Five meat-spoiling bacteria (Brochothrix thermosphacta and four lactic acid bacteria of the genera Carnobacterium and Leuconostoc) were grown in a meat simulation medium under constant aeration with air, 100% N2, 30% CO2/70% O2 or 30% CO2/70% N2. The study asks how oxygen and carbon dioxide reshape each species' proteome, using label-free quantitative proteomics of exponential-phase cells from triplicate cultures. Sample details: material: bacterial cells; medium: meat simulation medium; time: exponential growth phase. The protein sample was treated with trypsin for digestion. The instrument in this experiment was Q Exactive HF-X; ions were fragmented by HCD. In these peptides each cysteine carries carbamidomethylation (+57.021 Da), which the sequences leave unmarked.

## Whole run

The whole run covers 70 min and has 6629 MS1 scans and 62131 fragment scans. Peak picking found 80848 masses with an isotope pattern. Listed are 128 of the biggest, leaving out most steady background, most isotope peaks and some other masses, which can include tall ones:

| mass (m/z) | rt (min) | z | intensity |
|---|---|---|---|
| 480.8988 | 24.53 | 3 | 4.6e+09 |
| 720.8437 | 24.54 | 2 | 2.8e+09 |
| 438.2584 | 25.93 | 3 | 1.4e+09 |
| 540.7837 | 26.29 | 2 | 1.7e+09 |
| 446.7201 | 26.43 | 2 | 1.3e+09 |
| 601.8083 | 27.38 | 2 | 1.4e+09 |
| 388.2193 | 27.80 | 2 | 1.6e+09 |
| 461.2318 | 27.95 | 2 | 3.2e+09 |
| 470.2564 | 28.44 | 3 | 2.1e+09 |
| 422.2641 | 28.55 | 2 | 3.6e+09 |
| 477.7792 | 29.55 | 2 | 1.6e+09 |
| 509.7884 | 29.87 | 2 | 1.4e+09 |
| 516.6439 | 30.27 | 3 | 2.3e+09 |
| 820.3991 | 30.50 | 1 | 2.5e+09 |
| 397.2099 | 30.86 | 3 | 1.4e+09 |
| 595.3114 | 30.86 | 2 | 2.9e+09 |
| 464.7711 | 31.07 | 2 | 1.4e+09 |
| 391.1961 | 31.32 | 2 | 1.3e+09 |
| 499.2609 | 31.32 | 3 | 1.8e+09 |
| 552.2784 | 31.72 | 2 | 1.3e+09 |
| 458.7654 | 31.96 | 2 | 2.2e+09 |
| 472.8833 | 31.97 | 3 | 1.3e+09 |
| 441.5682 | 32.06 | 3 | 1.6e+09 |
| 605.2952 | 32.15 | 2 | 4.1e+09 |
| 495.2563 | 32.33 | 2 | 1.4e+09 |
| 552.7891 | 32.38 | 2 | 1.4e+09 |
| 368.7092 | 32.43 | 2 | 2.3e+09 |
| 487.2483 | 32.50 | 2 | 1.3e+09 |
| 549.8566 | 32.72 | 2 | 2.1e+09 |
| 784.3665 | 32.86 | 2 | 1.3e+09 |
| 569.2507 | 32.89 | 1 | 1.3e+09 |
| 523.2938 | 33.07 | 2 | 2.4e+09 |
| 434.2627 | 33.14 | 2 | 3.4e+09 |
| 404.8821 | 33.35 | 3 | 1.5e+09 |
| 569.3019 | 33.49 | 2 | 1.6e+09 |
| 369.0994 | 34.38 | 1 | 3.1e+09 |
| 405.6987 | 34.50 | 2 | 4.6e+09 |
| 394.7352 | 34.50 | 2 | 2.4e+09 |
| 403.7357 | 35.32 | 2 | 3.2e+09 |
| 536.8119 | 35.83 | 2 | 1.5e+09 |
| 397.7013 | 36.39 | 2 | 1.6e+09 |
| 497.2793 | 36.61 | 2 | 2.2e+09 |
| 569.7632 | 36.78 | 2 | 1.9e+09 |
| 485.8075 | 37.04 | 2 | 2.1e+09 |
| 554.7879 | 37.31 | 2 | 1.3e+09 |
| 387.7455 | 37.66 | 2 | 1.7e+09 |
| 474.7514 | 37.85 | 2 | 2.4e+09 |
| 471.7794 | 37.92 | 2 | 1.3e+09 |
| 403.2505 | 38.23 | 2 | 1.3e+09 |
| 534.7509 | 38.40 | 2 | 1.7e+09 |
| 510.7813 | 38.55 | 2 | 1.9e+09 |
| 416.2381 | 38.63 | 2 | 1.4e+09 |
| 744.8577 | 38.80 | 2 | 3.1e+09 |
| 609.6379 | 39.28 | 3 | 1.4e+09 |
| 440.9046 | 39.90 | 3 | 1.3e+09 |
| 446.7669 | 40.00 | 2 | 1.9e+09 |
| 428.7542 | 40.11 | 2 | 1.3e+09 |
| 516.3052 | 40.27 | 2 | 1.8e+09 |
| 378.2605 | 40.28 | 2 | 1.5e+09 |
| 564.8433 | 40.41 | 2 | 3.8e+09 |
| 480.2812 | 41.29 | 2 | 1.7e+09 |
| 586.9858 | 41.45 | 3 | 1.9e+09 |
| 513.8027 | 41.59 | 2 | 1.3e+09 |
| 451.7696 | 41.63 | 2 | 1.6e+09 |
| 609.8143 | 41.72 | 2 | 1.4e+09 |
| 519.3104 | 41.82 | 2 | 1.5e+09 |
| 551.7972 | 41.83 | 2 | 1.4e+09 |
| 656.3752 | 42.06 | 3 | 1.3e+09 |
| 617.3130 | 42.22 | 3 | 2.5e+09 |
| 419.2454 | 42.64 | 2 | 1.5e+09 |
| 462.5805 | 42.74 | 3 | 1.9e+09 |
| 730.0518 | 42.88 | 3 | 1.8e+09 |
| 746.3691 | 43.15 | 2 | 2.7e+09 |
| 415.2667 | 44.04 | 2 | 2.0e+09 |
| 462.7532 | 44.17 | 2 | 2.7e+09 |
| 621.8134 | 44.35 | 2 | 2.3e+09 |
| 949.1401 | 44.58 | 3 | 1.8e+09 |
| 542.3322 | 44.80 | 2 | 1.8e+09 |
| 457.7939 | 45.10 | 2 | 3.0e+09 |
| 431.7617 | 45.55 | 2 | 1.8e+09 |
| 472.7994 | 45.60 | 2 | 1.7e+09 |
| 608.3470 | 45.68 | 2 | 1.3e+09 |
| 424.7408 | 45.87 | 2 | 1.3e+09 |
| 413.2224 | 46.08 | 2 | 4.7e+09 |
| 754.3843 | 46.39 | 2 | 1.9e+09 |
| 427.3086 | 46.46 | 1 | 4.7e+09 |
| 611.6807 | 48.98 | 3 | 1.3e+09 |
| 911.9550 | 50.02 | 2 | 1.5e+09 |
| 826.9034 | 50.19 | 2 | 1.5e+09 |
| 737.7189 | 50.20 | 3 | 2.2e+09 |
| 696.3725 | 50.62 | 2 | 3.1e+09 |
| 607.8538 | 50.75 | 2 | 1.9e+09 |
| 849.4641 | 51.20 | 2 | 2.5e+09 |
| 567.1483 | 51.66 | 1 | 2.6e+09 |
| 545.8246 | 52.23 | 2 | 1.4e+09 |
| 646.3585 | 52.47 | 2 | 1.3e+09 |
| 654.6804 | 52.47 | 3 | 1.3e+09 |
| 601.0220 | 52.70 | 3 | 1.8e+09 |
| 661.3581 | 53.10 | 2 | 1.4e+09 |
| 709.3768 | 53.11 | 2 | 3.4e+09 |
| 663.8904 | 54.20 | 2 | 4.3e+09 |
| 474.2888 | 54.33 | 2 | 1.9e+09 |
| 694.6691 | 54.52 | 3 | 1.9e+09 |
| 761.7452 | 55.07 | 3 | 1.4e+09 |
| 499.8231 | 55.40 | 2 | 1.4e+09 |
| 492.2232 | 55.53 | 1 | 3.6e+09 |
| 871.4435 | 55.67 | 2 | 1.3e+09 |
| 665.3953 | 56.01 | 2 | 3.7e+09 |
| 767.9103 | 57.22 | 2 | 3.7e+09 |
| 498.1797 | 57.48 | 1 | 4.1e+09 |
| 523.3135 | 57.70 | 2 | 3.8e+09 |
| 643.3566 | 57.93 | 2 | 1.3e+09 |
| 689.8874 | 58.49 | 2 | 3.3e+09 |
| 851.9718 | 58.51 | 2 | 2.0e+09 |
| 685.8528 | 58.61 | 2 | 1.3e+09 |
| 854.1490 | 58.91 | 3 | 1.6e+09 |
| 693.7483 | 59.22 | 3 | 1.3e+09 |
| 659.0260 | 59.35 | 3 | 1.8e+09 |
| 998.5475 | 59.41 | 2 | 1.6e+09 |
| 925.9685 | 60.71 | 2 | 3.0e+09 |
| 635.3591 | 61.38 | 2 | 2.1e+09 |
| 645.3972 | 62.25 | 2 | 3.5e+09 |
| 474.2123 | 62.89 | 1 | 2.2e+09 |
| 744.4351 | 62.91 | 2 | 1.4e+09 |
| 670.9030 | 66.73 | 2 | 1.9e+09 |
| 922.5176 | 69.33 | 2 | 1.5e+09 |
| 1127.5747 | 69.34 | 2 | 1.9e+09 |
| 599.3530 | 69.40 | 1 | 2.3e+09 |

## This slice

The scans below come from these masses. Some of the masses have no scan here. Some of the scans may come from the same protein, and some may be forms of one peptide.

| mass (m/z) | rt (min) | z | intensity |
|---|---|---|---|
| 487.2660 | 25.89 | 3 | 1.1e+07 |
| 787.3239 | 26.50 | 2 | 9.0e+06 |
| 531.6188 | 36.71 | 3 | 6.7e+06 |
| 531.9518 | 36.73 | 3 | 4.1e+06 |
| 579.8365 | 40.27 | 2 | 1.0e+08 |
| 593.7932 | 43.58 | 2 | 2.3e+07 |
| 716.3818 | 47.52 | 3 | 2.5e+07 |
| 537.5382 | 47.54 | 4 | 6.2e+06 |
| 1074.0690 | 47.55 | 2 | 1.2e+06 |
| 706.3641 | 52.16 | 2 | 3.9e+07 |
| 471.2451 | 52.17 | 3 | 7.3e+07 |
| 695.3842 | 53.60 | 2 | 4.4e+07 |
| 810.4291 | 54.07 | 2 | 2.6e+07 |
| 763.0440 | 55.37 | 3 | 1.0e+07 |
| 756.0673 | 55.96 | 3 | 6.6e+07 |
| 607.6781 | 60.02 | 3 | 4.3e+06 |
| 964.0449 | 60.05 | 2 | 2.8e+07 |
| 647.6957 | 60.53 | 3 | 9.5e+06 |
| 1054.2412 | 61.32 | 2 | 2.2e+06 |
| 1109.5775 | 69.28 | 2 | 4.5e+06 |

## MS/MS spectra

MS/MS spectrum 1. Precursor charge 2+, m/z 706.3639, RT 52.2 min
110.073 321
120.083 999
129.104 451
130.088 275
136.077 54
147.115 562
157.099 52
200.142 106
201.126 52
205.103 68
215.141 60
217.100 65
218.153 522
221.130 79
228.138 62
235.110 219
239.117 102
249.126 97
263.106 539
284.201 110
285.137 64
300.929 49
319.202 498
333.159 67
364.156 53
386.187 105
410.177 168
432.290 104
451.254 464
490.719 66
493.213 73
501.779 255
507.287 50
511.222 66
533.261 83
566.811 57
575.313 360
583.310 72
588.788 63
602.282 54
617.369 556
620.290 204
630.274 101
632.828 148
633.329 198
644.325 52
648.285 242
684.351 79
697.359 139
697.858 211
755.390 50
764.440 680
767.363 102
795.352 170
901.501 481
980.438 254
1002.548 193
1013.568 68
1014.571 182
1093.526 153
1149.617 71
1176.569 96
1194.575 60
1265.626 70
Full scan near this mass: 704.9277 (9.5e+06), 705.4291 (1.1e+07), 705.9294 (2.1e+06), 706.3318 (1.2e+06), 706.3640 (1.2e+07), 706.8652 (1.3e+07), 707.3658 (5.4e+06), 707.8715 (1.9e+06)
Peak annotations: y1 147.115, y2 218.153, y3 319.202, y4 432.290, y6 617.369, y7 764.440, y8 901.501, y8 2+ 451.254, y9 1002.548, y9 2+ 501.779, y10 1149.617, y10 2+ 575.313, y11 2+ 632.828, b2 263.106, b3 410.177, b4 511.222, b5 648.285, b6 795.352, b8 980.438, b8 2+ 490.719, b9 1093.526, b10 1194.575, y1-H2O 129.104, y1-NH3 130.088, y2-H2O 200.142, y2-NH3 201.126, b4-H2O 493.213, b5-H2O 630.274, b10-H2O 1176.569, b10-H2O 2+ 588.788, a2 235.110, a5 620.290, a6 767.363, p-H2O 2+ 697.359, int(IT) 215.141, int(FT-CO) 221.130, int(TH) 239.117, int(FT) 249.126, int(HF) 285.137, int(FGQ) 333.159, int(DFT) 364.156, int(FTH) 386.187, int(FTHF) 533.261, H immonium 110.073, F immonium 120.083, y11 2+ isotope 633.329, p-H2O 2+ isotope 697.858
Proposed peptide: FDFTHFGQITAK
Est. probability: 99%

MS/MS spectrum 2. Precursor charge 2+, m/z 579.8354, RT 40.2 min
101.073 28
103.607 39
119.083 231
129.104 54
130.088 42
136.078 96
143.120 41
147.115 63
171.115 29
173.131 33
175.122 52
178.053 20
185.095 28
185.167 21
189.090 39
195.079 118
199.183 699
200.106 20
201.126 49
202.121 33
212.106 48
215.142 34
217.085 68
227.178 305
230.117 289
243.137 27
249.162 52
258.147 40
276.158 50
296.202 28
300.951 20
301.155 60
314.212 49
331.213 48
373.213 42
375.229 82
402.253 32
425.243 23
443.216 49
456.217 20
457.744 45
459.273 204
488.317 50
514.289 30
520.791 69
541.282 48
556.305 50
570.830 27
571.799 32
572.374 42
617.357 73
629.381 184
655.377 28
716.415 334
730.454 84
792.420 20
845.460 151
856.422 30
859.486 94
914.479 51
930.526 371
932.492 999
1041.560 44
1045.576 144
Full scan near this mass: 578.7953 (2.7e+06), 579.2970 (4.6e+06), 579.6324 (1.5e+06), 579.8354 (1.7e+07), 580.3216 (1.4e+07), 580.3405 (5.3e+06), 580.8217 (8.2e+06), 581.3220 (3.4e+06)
Peak annotations: y1 175.122, y3 331.213, y4 402.253, y5 459.273, y7 629.381, y8 716.415, y9 845.460, y10 932.492, y11 1045.576, b2 227.178, b3 314.212, y10-H2O 914.479, y10-H2O 2+ 457.744, y11-H2O 2+ 514.289, b3-H2O 296.202, b4-H2O 425.243, a2 199.183, p-H2O 2+ 570.830, int(GI-CO) 143.120, int(GI) 171.115, int(LS-CO) 173.131, int(SE-CO) 189.090, int(LS) 201.126, int(SE) 217.085, int(SGI) 258.147
Proposed peptide: ILSESGIGAGVR
Est. probability: 99%
Likely co-fragmented peptide: TQAEIEIVEK, charge 2, m/z 580.32; its peaks: y1 147.115, b2 230.117, y2 276.158, b3 301.155, y3 375.229, y4 488.317, y5 617.357, y7 859.486, y8 930.526

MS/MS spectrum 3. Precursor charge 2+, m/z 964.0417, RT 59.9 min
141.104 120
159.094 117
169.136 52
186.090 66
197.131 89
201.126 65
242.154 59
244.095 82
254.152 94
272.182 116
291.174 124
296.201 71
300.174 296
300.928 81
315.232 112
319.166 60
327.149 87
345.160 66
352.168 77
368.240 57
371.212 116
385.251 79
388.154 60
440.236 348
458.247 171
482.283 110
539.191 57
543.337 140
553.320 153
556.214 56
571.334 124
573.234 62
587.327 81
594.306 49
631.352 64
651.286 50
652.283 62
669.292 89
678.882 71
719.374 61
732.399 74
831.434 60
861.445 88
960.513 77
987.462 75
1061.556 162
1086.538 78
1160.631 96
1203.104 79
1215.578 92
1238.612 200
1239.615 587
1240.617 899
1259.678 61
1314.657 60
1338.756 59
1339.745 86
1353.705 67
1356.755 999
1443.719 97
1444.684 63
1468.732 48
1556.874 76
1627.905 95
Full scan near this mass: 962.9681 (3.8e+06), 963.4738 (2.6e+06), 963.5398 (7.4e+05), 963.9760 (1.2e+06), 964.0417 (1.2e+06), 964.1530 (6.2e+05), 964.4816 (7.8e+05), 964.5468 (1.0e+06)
Peak annotations: y6 631.352, y7 732.399, y8 861.445, y9 960.513, y10 1061.556, y11 1160.631, y13 1356.755, y13 2+ 678.882, y15 1556.874, y16 1627.905, b2 300.174, b3 371.212, b4 458.247, b5 571.334, y2-NH3 201.126, y13-H2O 1338.756, b4-H2O 440.236, b5-H2O 553.320, a2 272.182, a5 543.337, int(PVV) 296.201, int(WAS-H2O) 327.149, int(WAS) 345.160, W immonium 159.094
Proposed peptide: IWASLPVVTVETGINEAK
Est. probability: 99%

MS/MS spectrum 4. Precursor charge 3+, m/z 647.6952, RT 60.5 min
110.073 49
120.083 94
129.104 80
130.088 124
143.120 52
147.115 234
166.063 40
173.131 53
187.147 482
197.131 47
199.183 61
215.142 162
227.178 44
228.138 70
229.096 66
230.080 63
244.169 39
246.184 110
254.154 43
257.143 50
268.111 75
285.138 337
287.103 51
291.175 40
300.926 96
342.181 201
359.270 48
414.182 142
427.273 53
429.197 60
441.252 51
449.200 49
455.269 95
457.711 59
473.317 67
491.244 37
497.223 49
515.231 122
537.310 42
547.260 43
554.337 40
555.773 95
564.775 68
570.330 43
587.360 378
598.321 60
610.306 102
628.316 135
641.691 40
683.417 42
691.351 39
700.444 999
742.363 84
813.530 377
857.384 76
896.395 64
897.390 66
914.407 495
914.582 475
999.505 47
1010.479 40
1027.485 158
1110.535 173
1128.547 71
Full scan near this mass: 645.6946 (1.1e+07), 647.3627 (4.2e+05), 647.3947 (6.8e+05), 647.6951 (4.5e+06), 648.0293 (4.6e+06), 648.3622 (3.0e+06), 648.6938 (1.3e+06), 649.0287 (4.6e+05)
Peak annotations: y1 147.115, y2 246.184, y3 359.270, y4 473.317, y5 587.360, y6 700.444, y7 813.530, y8 914.582, b2 285.138, b3 414.182, b4 515.231, b5 628.316, b6 742.363, b7 857.384, b7 2+ 429.197, b8 914.407, b8 2+ 457.711, b9 1027.485, b10 1128.547, b10 2+ 564.775, y1-H2O 129.104, y1-NH3 130.088, y5-NH3 570.330, y6-NH3 683.417, b4-H2O 497.223, b5-H2O 610.306, b8-H2O 896.395, b8-NH3 897.390, b8-NH3 2+ 449.200, b9-NH3 1010.479, b10-H2O 1110.535, b10-H2O 2+ 555.773, a2 257.143, a9 999.505, p-H2O 3+ 641.691, int(TI-CO) 187.147, int(TI-H2O) 197.131, int(IL-CO) 199.183, int(TI) 215.142, int(IL) 227.178, int(IN) 228.138, int(NN) 229.096, int(ND) 230.080, int(NDG) 287.103, int(LNN) 342.181, int(NNLV) 441.252, int(ILNN) 455.269, H immonium 110.073, F immonium 120.083
Proposed peptide: FHETINDGLTILNNLVK
Est. probability: 70%
Close rivals: FHETINDGLTILNNIVK (30%)

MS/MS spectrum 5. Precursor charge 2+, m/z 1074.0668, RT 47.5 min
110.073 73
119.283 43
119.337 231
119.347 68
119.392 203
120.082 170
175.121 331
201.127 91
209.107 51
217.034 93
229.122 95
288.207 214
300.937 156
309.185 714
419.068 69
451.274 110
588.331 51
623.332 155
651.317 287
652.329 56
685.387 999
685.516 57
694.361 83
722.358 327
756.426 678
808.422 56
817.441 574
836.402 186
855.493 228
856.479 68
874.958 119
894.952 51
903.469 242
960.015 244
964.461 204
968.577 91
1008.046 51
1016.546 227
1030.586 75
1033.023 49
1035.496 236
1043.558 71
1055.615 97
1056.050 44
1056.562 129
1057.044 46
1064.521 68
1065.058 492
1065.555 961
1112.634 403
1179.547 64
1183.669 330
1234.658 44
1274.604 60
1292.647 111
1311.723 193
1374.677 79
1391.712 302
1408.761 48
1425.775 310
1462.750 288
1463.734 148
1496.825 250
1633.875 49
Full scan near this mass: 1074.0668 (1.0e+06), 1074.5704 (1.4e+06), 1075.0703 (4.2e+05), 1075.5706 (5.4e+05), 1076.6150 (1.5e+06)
Peak annotations: y1 175.121, y2 288.207, y3 451.274, y4 588.331, y5 685.387, y6 756.426, y7 855.493, y8 968.577, y9 1055.615, y10 1112.634, y11 1183.669, y12 1311.723, y13 1425.775, y14 1496.825, y15 1633.875, y15 2+ 817.441, y16 2+ 874.958, y17 2+ 903.469, y18 2+ 960.015, y19 2+ 1016.546, b2 229.122, b6 651.317, b7 722.358, b8 836.402, b9 964.461, b10 1035.496, b12 1179.547, b13 1292.647, b14 1391.712, b15 1462.750, y13-NH3 1408.761, y17-NH3 2+ 894.952, y19-NH3 2+ 1008.046, b14-NH3 1374.677, a2 201.127, a7 694.361, p-H2O 2+ 1065.058, p-NH3 2+ 1065.555, int(HA) 209.107, H immonium 110.073
Proposed peptide: DILGDHANQAGSLVAPHYLR
Est. probability: 99%

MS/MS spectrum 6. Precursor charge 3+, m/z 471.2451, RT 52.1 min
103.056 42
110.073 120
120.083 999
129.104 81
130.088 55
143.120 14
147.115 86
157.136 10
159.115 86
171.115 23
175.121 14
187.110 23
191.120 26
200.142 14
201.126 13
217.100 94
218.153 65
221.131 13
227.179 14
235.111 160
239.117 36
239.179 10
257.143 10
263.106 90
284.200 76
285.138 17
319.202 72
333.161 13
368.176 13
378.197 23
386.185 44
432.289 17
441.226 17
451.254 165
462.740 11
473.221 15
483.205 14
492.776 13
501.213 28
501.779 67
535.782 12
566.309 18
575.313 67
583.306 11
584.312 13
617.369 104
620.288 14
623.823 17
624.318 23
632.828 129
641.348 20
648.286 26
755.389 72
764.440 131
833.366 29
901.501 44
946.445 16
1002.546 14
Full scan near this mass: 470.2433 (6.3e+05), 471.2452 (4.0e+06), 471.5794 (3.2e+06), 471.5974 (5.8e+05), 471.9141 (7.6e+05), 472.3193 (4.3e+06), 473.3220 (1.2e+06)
The same neutral mass as scan 1, in a different charge state and at about the same time. Shared peaks include scan 1's y6, y7, y8, y8 2+, y9, y9 2+, y10 2+ and y11 2+.
Peak annotations: y1 147.115, y2 218.153, y3 319.202, y4 432.289, y6 617.369, y7 764.440, y8 901.501, y8 2+ 451.254, y9 1002.546, y9 2+ 501.779, y10 2+ 575.313, y11 2+ 632.828, b2 263.106, b5 648.286, y1-H2O 129.104, y1-NH3 130.088, y2-H2O 200.142, y2-NH3 201.126, y9-H2O 2+ 492.776, y10-H2O 2+ 566.309, y11-H2O 2+ 623.823, y11-NH3 2+ 624.318, a2 235.111, a5 620.288, int(TH) 239.117, int(HF-CO) 257.143, int(HF) 285.138, int(FGQ) 333.161, int(FTH-H2O) 368.176, int(FTH) 386.185, int(DFTH) 501.213, H immonium 110.073, F immonium 120.083
Proposed peptide: FDFTHFGQITAK
Est. probability: 99%

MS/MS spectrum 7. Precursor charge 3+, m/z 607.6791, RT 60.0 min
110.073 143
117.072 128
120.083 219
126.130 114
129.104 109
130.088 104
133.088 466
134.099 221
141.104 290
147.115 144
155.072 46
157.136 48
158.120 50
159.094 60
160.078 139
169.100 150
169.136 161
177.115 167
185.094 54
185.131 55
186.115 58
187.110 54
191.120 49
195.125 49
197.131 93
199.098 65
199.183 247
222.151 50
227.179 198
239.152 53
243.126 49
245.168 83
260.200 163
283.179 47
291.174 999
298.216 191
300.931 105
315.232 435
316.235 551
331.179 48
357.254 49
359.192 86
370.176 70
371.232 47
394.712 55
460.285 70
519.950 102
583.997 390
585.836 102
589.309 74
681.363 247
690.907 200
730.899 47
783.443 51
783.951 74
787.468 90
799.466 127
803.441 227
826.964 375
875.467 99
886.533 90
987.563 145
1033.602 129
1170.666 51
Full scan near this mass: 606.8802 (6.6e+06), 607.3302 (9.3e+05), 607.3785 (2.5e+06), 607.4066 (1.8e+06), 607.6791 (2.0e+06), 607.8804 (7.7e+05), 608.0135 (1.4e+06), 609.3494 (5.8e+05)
Peak annotations: y1 147.115, y2 260.200, y3 2+ 195.125, y4 460.285, y7 787.468, y8 886.533, y9 1033.602, y10 1170.666, y10 2+ 585.836, y12 2+ 690.907, y14 2+ 783.443, y15 2+ 826.964, y16 3+ 583.997, b2 169.100, b8 2+ 394.712, b13 2+ 681.363, y1-H2O 129.104, y1-NH3 130.088, y3-H2O 371.232, a2 141.104, int(PSGQ) 370.176, H immonium 110.073, F immonium 120.083, y14 2+ isotope 783.951
Proposed peptide: APSGQPLHFVDVLAELK
Est. probability: 99%
Likely co-fragmented peptide: LIALPDFSPIK, charge 2, m/z 607.37; its peaks: b2 227.179, b3 298.216, y3 357.254, y7 803.441, y9 987.563

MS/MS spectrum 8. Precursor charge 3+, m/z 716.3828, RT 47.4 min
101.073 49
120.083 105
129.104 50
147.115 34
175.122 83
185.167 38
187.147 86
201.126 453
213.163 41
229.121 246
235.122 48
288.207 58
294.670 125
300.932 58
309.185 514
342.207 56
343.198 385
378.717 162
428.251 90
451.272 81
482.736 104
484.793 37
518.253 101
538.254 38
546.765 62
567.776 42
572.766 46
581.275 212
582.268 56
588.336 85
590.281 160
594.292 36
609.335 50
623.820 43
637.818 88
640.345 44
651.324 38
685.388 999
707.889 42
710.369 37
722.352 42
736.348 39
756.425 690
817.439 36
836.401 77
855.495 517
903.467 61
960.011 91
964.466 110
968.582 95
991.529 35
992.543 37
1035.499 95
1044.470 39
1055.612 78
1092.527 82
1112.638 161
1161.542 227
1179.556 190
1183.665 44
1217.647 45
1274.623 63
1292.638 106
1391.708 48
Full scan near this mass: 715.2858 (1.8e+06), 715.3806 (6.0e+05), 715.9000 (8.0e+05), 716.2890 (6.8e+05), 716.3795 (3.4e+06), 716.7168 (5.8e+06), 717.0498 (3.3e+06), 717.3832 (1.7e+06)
The same neutral mass as scan 5, at another charge and at about the same time. Shared peaks include scan 5's y7, y8, y9, y10, y11, y15 2+, y17 2+ and y18 2+.
Peak annotations: y1 175.122, y2 288.207, y3 451.272, y4 588.336, y4 2+ 294.670, y5 685.388, y5 2+ 343.198, y6 756.425, y6 2+ 378.717, y7 855.495, y7 2+ 428.251, y8 968.582, y8 2+ 484.793, y9 1055.612, y10 1112.638, y11 1183.665, y15 2+ 817.439, y17 2+ 903.467, y18 2+ 960.011, y18 3+ 640.345, b2 229.121, b3 342.207, b6 651.324, b7 722.352, b8 836.401, b9 964.466, b9 2+ 482.736, b10 1035.499, b10 2+ 518.253, b11 1092.527, b11 2+ 546.765, b12 1179.556, b12 2+ 590.281, b13 1292.638, b14 1391.708, b11-NH3 2+ 538.254, b12-H2O 1161.542, b12-H2O 2+ 581.275, b13-H2O 1274.623, b13-H2O 2+ 637.818, a2 201.126, int(LV-CO) 185.167, int(LV) 213.163, int(PH) 235.122, Q immonium 101.073
Proposed peptide: DILGDHANQAGSLVAPHYLR
Est. probability: 99%

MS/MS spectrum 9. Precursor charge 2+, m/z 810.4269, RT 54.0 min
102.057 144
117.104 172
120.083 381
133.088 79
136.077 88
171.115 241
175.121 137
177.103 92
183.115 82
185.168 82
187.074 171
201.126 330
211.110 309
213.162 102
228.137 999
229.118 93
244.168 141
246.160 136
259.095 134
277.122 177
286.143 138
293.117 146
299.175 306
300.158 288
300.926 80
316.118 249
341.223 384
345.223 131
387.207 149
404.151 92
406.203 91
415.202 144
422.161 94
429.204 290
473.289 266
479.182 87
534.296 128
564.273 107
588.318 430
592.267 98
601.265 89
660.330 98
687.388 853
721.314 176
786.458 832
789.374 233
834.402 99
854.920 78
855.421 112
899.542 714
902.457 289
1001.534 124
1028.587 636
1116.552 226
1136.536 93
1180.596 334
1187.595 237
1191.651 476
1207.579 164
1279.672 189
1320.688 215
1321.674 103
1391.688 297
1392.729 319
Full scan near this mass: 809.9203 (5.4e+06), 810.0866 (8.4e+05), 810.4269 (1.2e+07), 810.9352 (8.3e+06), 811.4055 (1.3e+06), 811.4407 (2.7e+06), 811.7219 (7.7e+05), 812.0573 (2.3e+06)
Peak annotations: y1 175.121, y2 246.160, y4 473.289, y5 588.318, y6 687.388, y7 786.458, y8 899.542, y9 1028.587, y10 1191.651, y11 1320.688, b2 171.115, b3 300.158, b4 429.204, b5 592.267, b6 721.314, b7 834.402, a5 564.273, int(LV-CO) 185.168, int(GE) 187.074, int(LV) 213.162, int(QV) 228.137, int(EE) 259.095, int(EY) 293.117, int(QVA) 299.175, int(GEE) 316.118, int(EEY-H2O) 404.151, int(YEL) 406.203, int(EEY) 422.161, int(GEEY) 479.182, E immonium 102.057, Y immonium 136.077
Proposed peptide: LGEEYELVVDQVAR
Est. probability: 99%
Likely co-fragmented peptide: EVGFADVLEADETPK, charge 2, m/z 810.40; its peaks: y2 244.168, b3 286.143, y6 660.330, y7 789.374, y8 902.457, y9 1001.534, y10 1116.552, y11 1187.595, y13 1391.688

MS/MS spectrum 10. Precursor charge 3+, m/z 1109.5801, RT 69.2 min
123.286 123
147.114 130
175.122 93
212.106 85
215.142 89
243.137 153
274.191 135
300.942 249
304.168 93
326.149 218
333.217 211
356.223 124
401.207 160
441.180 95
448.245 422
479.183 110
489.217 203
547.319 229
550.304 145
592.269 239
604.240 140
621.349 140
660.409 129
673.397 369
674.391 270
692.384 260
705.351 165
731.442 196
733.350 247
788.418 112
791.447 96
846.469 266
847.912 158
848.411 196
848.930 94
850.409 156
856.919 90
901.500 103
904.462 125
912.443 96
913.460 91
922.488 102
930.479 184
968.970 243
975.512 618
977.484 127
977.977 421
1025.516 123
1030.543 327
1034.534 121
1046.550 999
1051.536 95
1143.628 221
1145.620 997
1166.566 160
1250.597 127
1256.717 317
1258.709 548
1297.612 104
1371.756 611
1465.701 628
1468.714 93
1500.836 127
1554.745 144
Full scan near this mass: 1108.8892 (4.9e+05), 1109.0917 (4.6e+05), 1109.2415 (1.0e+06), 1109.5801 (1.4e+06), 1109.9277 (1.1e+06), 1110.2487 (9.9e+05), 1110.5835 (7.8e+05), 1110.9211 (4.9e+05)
Peak annotations: y1 147.114, y3 333.217, y4 448.245, y5 547.319, y6 660.409, y7 731.442, y8 846.469, y9 975.512, y10 1046.550, y11 1145.620, y12 1258.709, y14 1500.836, y22 2+ 1143.628, b5 592.269, b6 705.351, b14 1554.745, b16 2+ 856.919, b17 2+ 913.460, b18 2+ 977.977, b19 2+ 1034.534, y12-NH3 2+ 621.349, b16-H2O 2+ 847.912, b16-NH3 2+ 848.411, b17-H2O 2+ 904.462, b18-H2O 2+ 968.970, b19-H2O 2+ 1025.516, int(TL) 215.142, int(LE) 243.137, int(LEL) 356.223, int(GTLE) 401.207, int(DSEF) 479.183
Proposed peptide: IDSEFIGYDKTDAVGTLELIVAEDALVDSVK at M+1
Est. probability: 99%

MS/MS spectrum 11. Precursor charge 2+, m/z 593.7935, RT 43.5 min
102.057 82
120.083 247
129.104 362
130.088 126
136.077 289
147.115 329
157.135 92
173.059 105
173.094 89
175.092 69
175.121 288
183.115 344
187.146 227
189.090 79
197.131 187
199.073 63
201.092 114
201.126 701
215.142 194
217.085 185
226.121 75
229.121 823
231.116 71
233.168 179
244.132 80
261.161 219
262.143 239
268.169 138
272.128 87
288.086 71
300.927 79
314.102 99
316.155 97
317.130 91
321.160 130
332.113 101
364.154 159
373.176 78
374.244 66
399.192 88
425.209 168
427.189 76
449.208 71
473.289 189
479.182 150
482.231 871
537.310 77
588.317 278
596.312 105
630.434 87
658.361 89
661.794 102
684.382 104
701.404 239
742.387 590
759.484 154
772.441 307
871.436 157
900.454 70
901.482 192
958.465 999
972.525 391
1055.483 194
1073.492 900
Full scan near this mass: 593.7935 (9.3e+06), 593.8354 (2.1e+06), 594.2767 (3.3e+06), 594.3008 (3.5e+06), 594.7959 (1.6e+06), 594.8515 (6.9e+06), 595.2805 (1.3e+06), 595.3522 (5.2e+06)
Peak annotations: y1 147.115, y2 262.143, y3 425.209, y4 482.231, y6 742.387, y7 871.436, y8 958.465, y9 1073.492, b2 229.121, b3 316.155, y1-H2O 129.104, y1-NH3 130.088, y2-H2O 244.132, y9-H2O 1055.483, b4-H2O 427.189, a2 201.126, int(SE-CO) 189.090, int(SE-H2O) 199.073, int(SE) 217.085, int(FI-CO) 233.168, int(FI) 261.161, int(DSE-H2O) 314.102, int(DSE) 332.113, int(SEF) 364.154, int(IGYD) 449.208, int(DSEF) 479.182, E immonium 102.057, F immonium 120.083, Y immonium 136.077
Proposed peptide: IDSEFIGYDK
Est. probability: 99%

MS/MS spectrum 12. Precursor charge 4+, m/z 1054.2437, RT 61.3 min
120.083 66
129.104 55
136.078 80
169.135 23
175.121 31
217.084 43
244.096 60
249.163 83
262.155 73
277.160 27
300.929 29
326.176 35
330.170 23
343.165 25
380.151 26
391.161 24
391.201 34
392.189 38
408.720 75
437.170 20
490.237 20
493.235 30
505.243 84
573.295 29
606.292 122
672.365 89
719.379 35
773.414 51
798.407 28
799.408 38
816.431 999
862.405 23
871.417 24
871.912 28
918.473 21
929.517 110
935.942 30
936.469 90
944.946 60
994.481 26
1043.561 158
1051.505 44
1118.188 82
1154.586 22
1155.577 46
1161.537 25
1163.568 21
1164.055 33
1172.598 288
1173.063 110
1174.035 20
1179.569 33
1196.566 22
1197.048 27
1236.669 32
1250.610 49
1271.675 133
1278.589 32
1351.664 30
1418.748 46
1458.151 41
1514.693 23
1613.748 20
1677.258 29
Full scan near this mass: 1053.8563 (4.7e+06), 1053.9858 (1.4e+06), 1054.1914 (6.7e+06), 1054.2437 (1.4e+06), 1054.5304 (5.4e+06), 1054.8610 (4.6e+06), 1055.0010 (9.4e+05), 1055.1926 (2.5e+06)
Peak annotations: y1 175.121, y20 2+ 1161.537, y21 2+ 1197.048, y22 2+ 1278.589, y25 2+ 1458.151, y26 2+ 1514.693, y29 2+ 1677.258, b2 277.160, b3 392.189, b4 493.235, a2 249.163, F immonium 120.083, Y immonium 136.078
Proposed peptide: LYDTYGFPVELTEEYAEDEGLKVDHAGFEAEMEMQ(+0.98)R at M+1
Est. probability: 45%
Close rivals: LYDTYGFPVELTEEYAEDEGLKVDHAGFEAEMEMQR at M+2 (10%)

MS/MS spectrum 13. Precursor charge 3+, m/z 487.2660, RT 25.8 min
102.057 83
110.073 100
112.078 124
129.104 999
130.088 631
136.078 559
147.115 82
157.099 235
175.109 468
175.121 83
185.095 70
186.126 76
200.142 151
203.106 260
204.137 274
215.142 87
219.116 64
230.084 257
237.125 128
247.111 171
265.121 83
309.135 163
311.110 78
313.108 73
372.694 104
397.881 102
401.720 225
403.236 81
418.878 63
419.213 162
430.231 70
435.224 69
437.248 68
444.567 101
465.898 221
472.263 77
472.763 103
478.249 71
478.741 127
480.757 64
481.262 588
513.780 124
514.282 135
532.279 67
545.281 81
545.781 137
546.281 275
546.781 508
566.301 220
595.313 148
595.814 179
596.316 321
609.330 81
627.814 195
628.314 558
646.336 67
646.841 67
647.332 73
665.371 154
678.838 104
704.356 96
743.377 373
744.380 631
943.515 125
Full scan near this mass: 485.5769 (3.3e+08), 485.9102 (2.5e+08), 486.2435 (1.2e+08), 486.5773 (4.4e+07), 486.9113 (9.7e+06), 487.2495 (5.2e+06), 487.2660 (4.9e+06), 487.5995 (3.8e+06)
Peak annotations: y1 147.115, y2 204.137, y6 704.356, y9 2+ 480.757, y10 2+ 545.281, y11 2+ 609.330, y1-H2O 129.104, y1-NH3 130.088, y2-H2O 186.126, a1 102.057, a2 215.142, p-H2O 3+ 481.262
Proposed peptide: ELKEAGKEEIEGK
Est. probability: 99%

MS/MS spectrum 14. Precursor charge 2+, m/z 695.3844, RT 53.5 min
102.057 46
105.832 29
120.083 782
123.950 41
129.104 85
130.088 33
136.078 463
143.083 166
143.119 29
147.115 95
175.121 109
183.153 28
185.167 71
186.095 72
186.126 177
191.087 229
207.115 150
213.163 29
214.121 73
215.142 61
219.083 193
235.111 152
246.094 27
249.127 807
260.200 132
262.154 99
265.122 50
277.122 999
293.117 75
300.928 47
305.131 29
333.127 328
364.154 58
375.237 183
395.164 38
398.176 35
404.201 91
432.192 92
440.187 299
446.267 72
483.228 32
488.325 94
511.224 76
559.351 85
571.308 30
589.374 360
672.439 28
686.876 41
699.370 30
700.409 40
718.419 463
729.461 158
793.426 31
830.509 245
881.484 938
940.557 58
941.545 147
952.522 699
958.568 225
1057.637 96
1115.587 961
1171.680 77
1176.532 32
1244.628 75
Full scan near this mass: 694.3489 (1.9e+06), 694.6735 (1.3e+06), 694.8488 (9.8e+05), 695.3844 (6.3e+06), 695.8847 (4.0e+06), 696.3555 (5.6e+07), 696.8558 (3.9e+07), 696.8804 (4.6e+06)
Peak annotations: y1 147.115, y2 260.200, y4 446.267, y5 559.351, y6 672.439, y7 729.461, y8 830.509, y9 958.568, y10 1057.637, y11 1171.680, b2 219.083, b3 333.127, b4 432.192, y1-H2O 129.104, y1-NH3 130.088, y9-H2O 940.557, y9-NH3 941.545, a2 191.087, a3 305.131, a4 404.201, p-NH3 2+ 686.876
Proposed peptide: SMNVQTGLLADIK
Est. probability: 99%

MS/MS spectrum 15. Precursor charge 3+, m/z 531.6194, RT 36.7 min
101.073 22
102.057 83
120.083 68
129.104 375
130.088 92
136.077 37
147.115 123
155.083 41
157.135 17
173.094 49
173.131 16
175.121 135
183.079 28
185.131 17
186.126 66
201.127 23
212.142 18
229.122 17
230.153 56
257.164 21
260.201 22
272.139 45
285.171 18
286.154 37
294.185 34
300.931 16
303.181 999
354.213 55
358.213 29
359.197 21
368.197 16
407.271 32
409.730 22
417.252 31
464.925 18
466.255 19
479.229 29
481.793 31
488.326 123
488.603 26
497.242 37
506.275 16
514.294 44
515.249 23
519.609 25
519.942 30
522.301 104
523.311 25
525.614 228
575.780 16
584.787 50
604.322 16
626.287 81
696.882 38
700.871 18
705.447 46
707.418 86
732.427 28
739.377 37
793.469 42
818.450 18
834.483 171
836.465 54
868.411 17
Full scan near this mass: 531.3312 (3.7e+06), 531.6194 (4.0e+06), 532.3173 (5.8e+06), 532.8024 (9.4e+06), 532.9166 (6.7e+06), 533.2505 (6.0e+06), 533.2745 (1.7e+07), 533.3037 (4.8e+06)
Peak annotations: y1 147.115, y2 294.185, y3 407.271, y4 522.301, y6 707.418, y6 2+ 354.213, y7 836.465, y10 2+ 604.322, y12 2+ 696.882, y12 3+ 464.925, y13 3+ 488.603, b5 515.249, y1-H2O 129.104, y1-NH3 130.088, y7-H2O 818.450, y7-H2O 2+ 409.730, b2-H2O 183.079, b4-H2O 368.197, b5-H2O 497.242, b6-H2O 626.287, b7-H2O 739.377, b8-H2O 868.411, b11-H2O 2+ 584.787, a1 102.057, a2 173.094, p-H2O 3+ 525.614, int(AGK) 257.164, F immonium 120.083
Proposed peptide: EAGKEEIEGKDIFK
Est. probability: 99%

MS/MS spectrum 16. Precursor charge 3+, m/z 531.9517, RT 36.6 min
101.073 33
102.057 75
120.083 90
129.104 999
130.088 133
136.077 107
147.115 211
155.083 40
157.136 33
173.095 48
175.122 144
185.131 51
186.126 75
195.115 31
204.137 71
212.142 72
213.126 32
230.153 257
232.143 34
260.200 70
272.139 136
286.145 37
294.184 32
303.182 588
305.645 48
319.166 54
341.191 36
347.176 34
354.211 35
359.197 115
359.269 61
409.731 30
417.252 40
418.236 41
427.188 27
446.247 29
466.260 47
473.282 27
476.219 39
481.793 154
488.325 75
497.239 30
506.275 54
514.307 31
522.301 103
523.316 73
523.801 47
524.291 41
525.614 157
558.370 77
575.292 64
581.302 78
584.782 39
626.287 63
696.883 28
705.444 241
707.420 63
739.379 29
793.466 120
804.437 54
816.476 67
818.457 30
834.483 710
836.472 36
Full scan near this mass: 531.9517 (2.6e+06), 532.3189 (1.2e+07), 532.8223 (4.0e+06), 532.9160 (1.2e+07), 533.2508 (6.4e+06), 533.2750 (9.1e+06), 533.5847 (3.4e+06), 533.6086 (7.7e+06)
Peak annotations: y1 147.115, y2 294.184, y3 2+ 204.137, y4 522.301, y6 707.420, y6 2+ 354.211, y7 836.472, y12 2+ 696.883, y1-H2O 129.104, y1-NH3 130.088, y7-H2O 818.457, y7-H2O 2+ 409.731, b5-H2O 497.239, b6-H2O 626.287, b7-H2O 739.379, b11-H2O 2+ 584.782, a1 102.057, a2 173.095, p-H2O 3+ 525.614, F immonium 120.083
Proposed peptide: EAGKEEIEGKDIFK at M+1
Est. probability: 90%

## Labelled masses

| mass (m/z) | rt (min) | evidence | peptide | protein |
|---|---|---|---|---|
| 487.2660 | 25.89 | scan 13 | ELKEAGKEEIEGK | alaS |
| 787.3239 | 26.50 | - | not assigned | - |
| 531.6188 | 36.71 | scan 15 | EAGKEEIEGKDIFK | alaS |
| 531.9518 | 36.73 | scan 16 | EAGKEEIEGKDIFK at M+1 | alaS |
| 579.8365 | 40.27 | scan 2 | ILSESGIGAGVR | alaS |
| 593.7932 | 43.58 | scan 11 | IDSEFIGYDK | alaS |
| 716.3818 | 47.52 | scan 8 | DILGDHANQAGSLVAPHYLR | alaS |
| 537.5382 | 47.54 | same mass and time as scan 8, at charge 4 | DILGDHANQAGSLVAPHYLR | alaS |
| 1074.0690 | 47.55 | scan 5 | DILGDHANQAGSLVAPHYLR | alaS |
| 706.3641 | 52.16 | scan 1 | FDFTHFGQITAK | alaS |
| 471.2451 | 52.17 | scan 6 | FDFTHFGQITAK | alaS |
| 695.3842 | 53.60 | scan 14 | SMNVQTGLLADIK | alaS |
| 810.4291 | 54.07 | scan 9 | LGEEYELVVDQVAR | alaS |
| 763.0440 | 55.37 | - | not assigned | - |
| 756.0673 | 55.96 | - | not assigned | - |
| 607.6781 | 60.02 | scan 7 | APSGQPLHFVDVLAELK | alaS |
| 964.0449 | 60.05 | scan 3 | IWASLPVVTVETGINEAK | alaS |
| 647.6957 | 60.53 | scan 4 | FHETINDGLTILNNLVK (I or L uncertain) | alaS |
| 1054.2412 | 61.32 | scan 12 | LYDTYGFPVELTEEYAEDEGLKVDHAGFEAEMEMQ(+0.98)R at M+1 (only a guess) | alaS, if the peptide is right |
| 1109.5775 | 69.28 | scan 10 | IDSEFIGYDKTDAVGTLELIVAEDALVDSVK at M+1 | alaS |

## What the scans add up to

- Scans 1, 2, 3, 4, 5, 6, 7, 8, 9, 10, 11, 13, 14, 15 and 16: 12 peptides of Alanine--tRNA ligase (alaS, A0AAW9K365). These scans cover residues 362-395, 443-486, 531-561, 580-611, 624-641 and 686-697 of its 881 residues. Scan 12 may belong here too.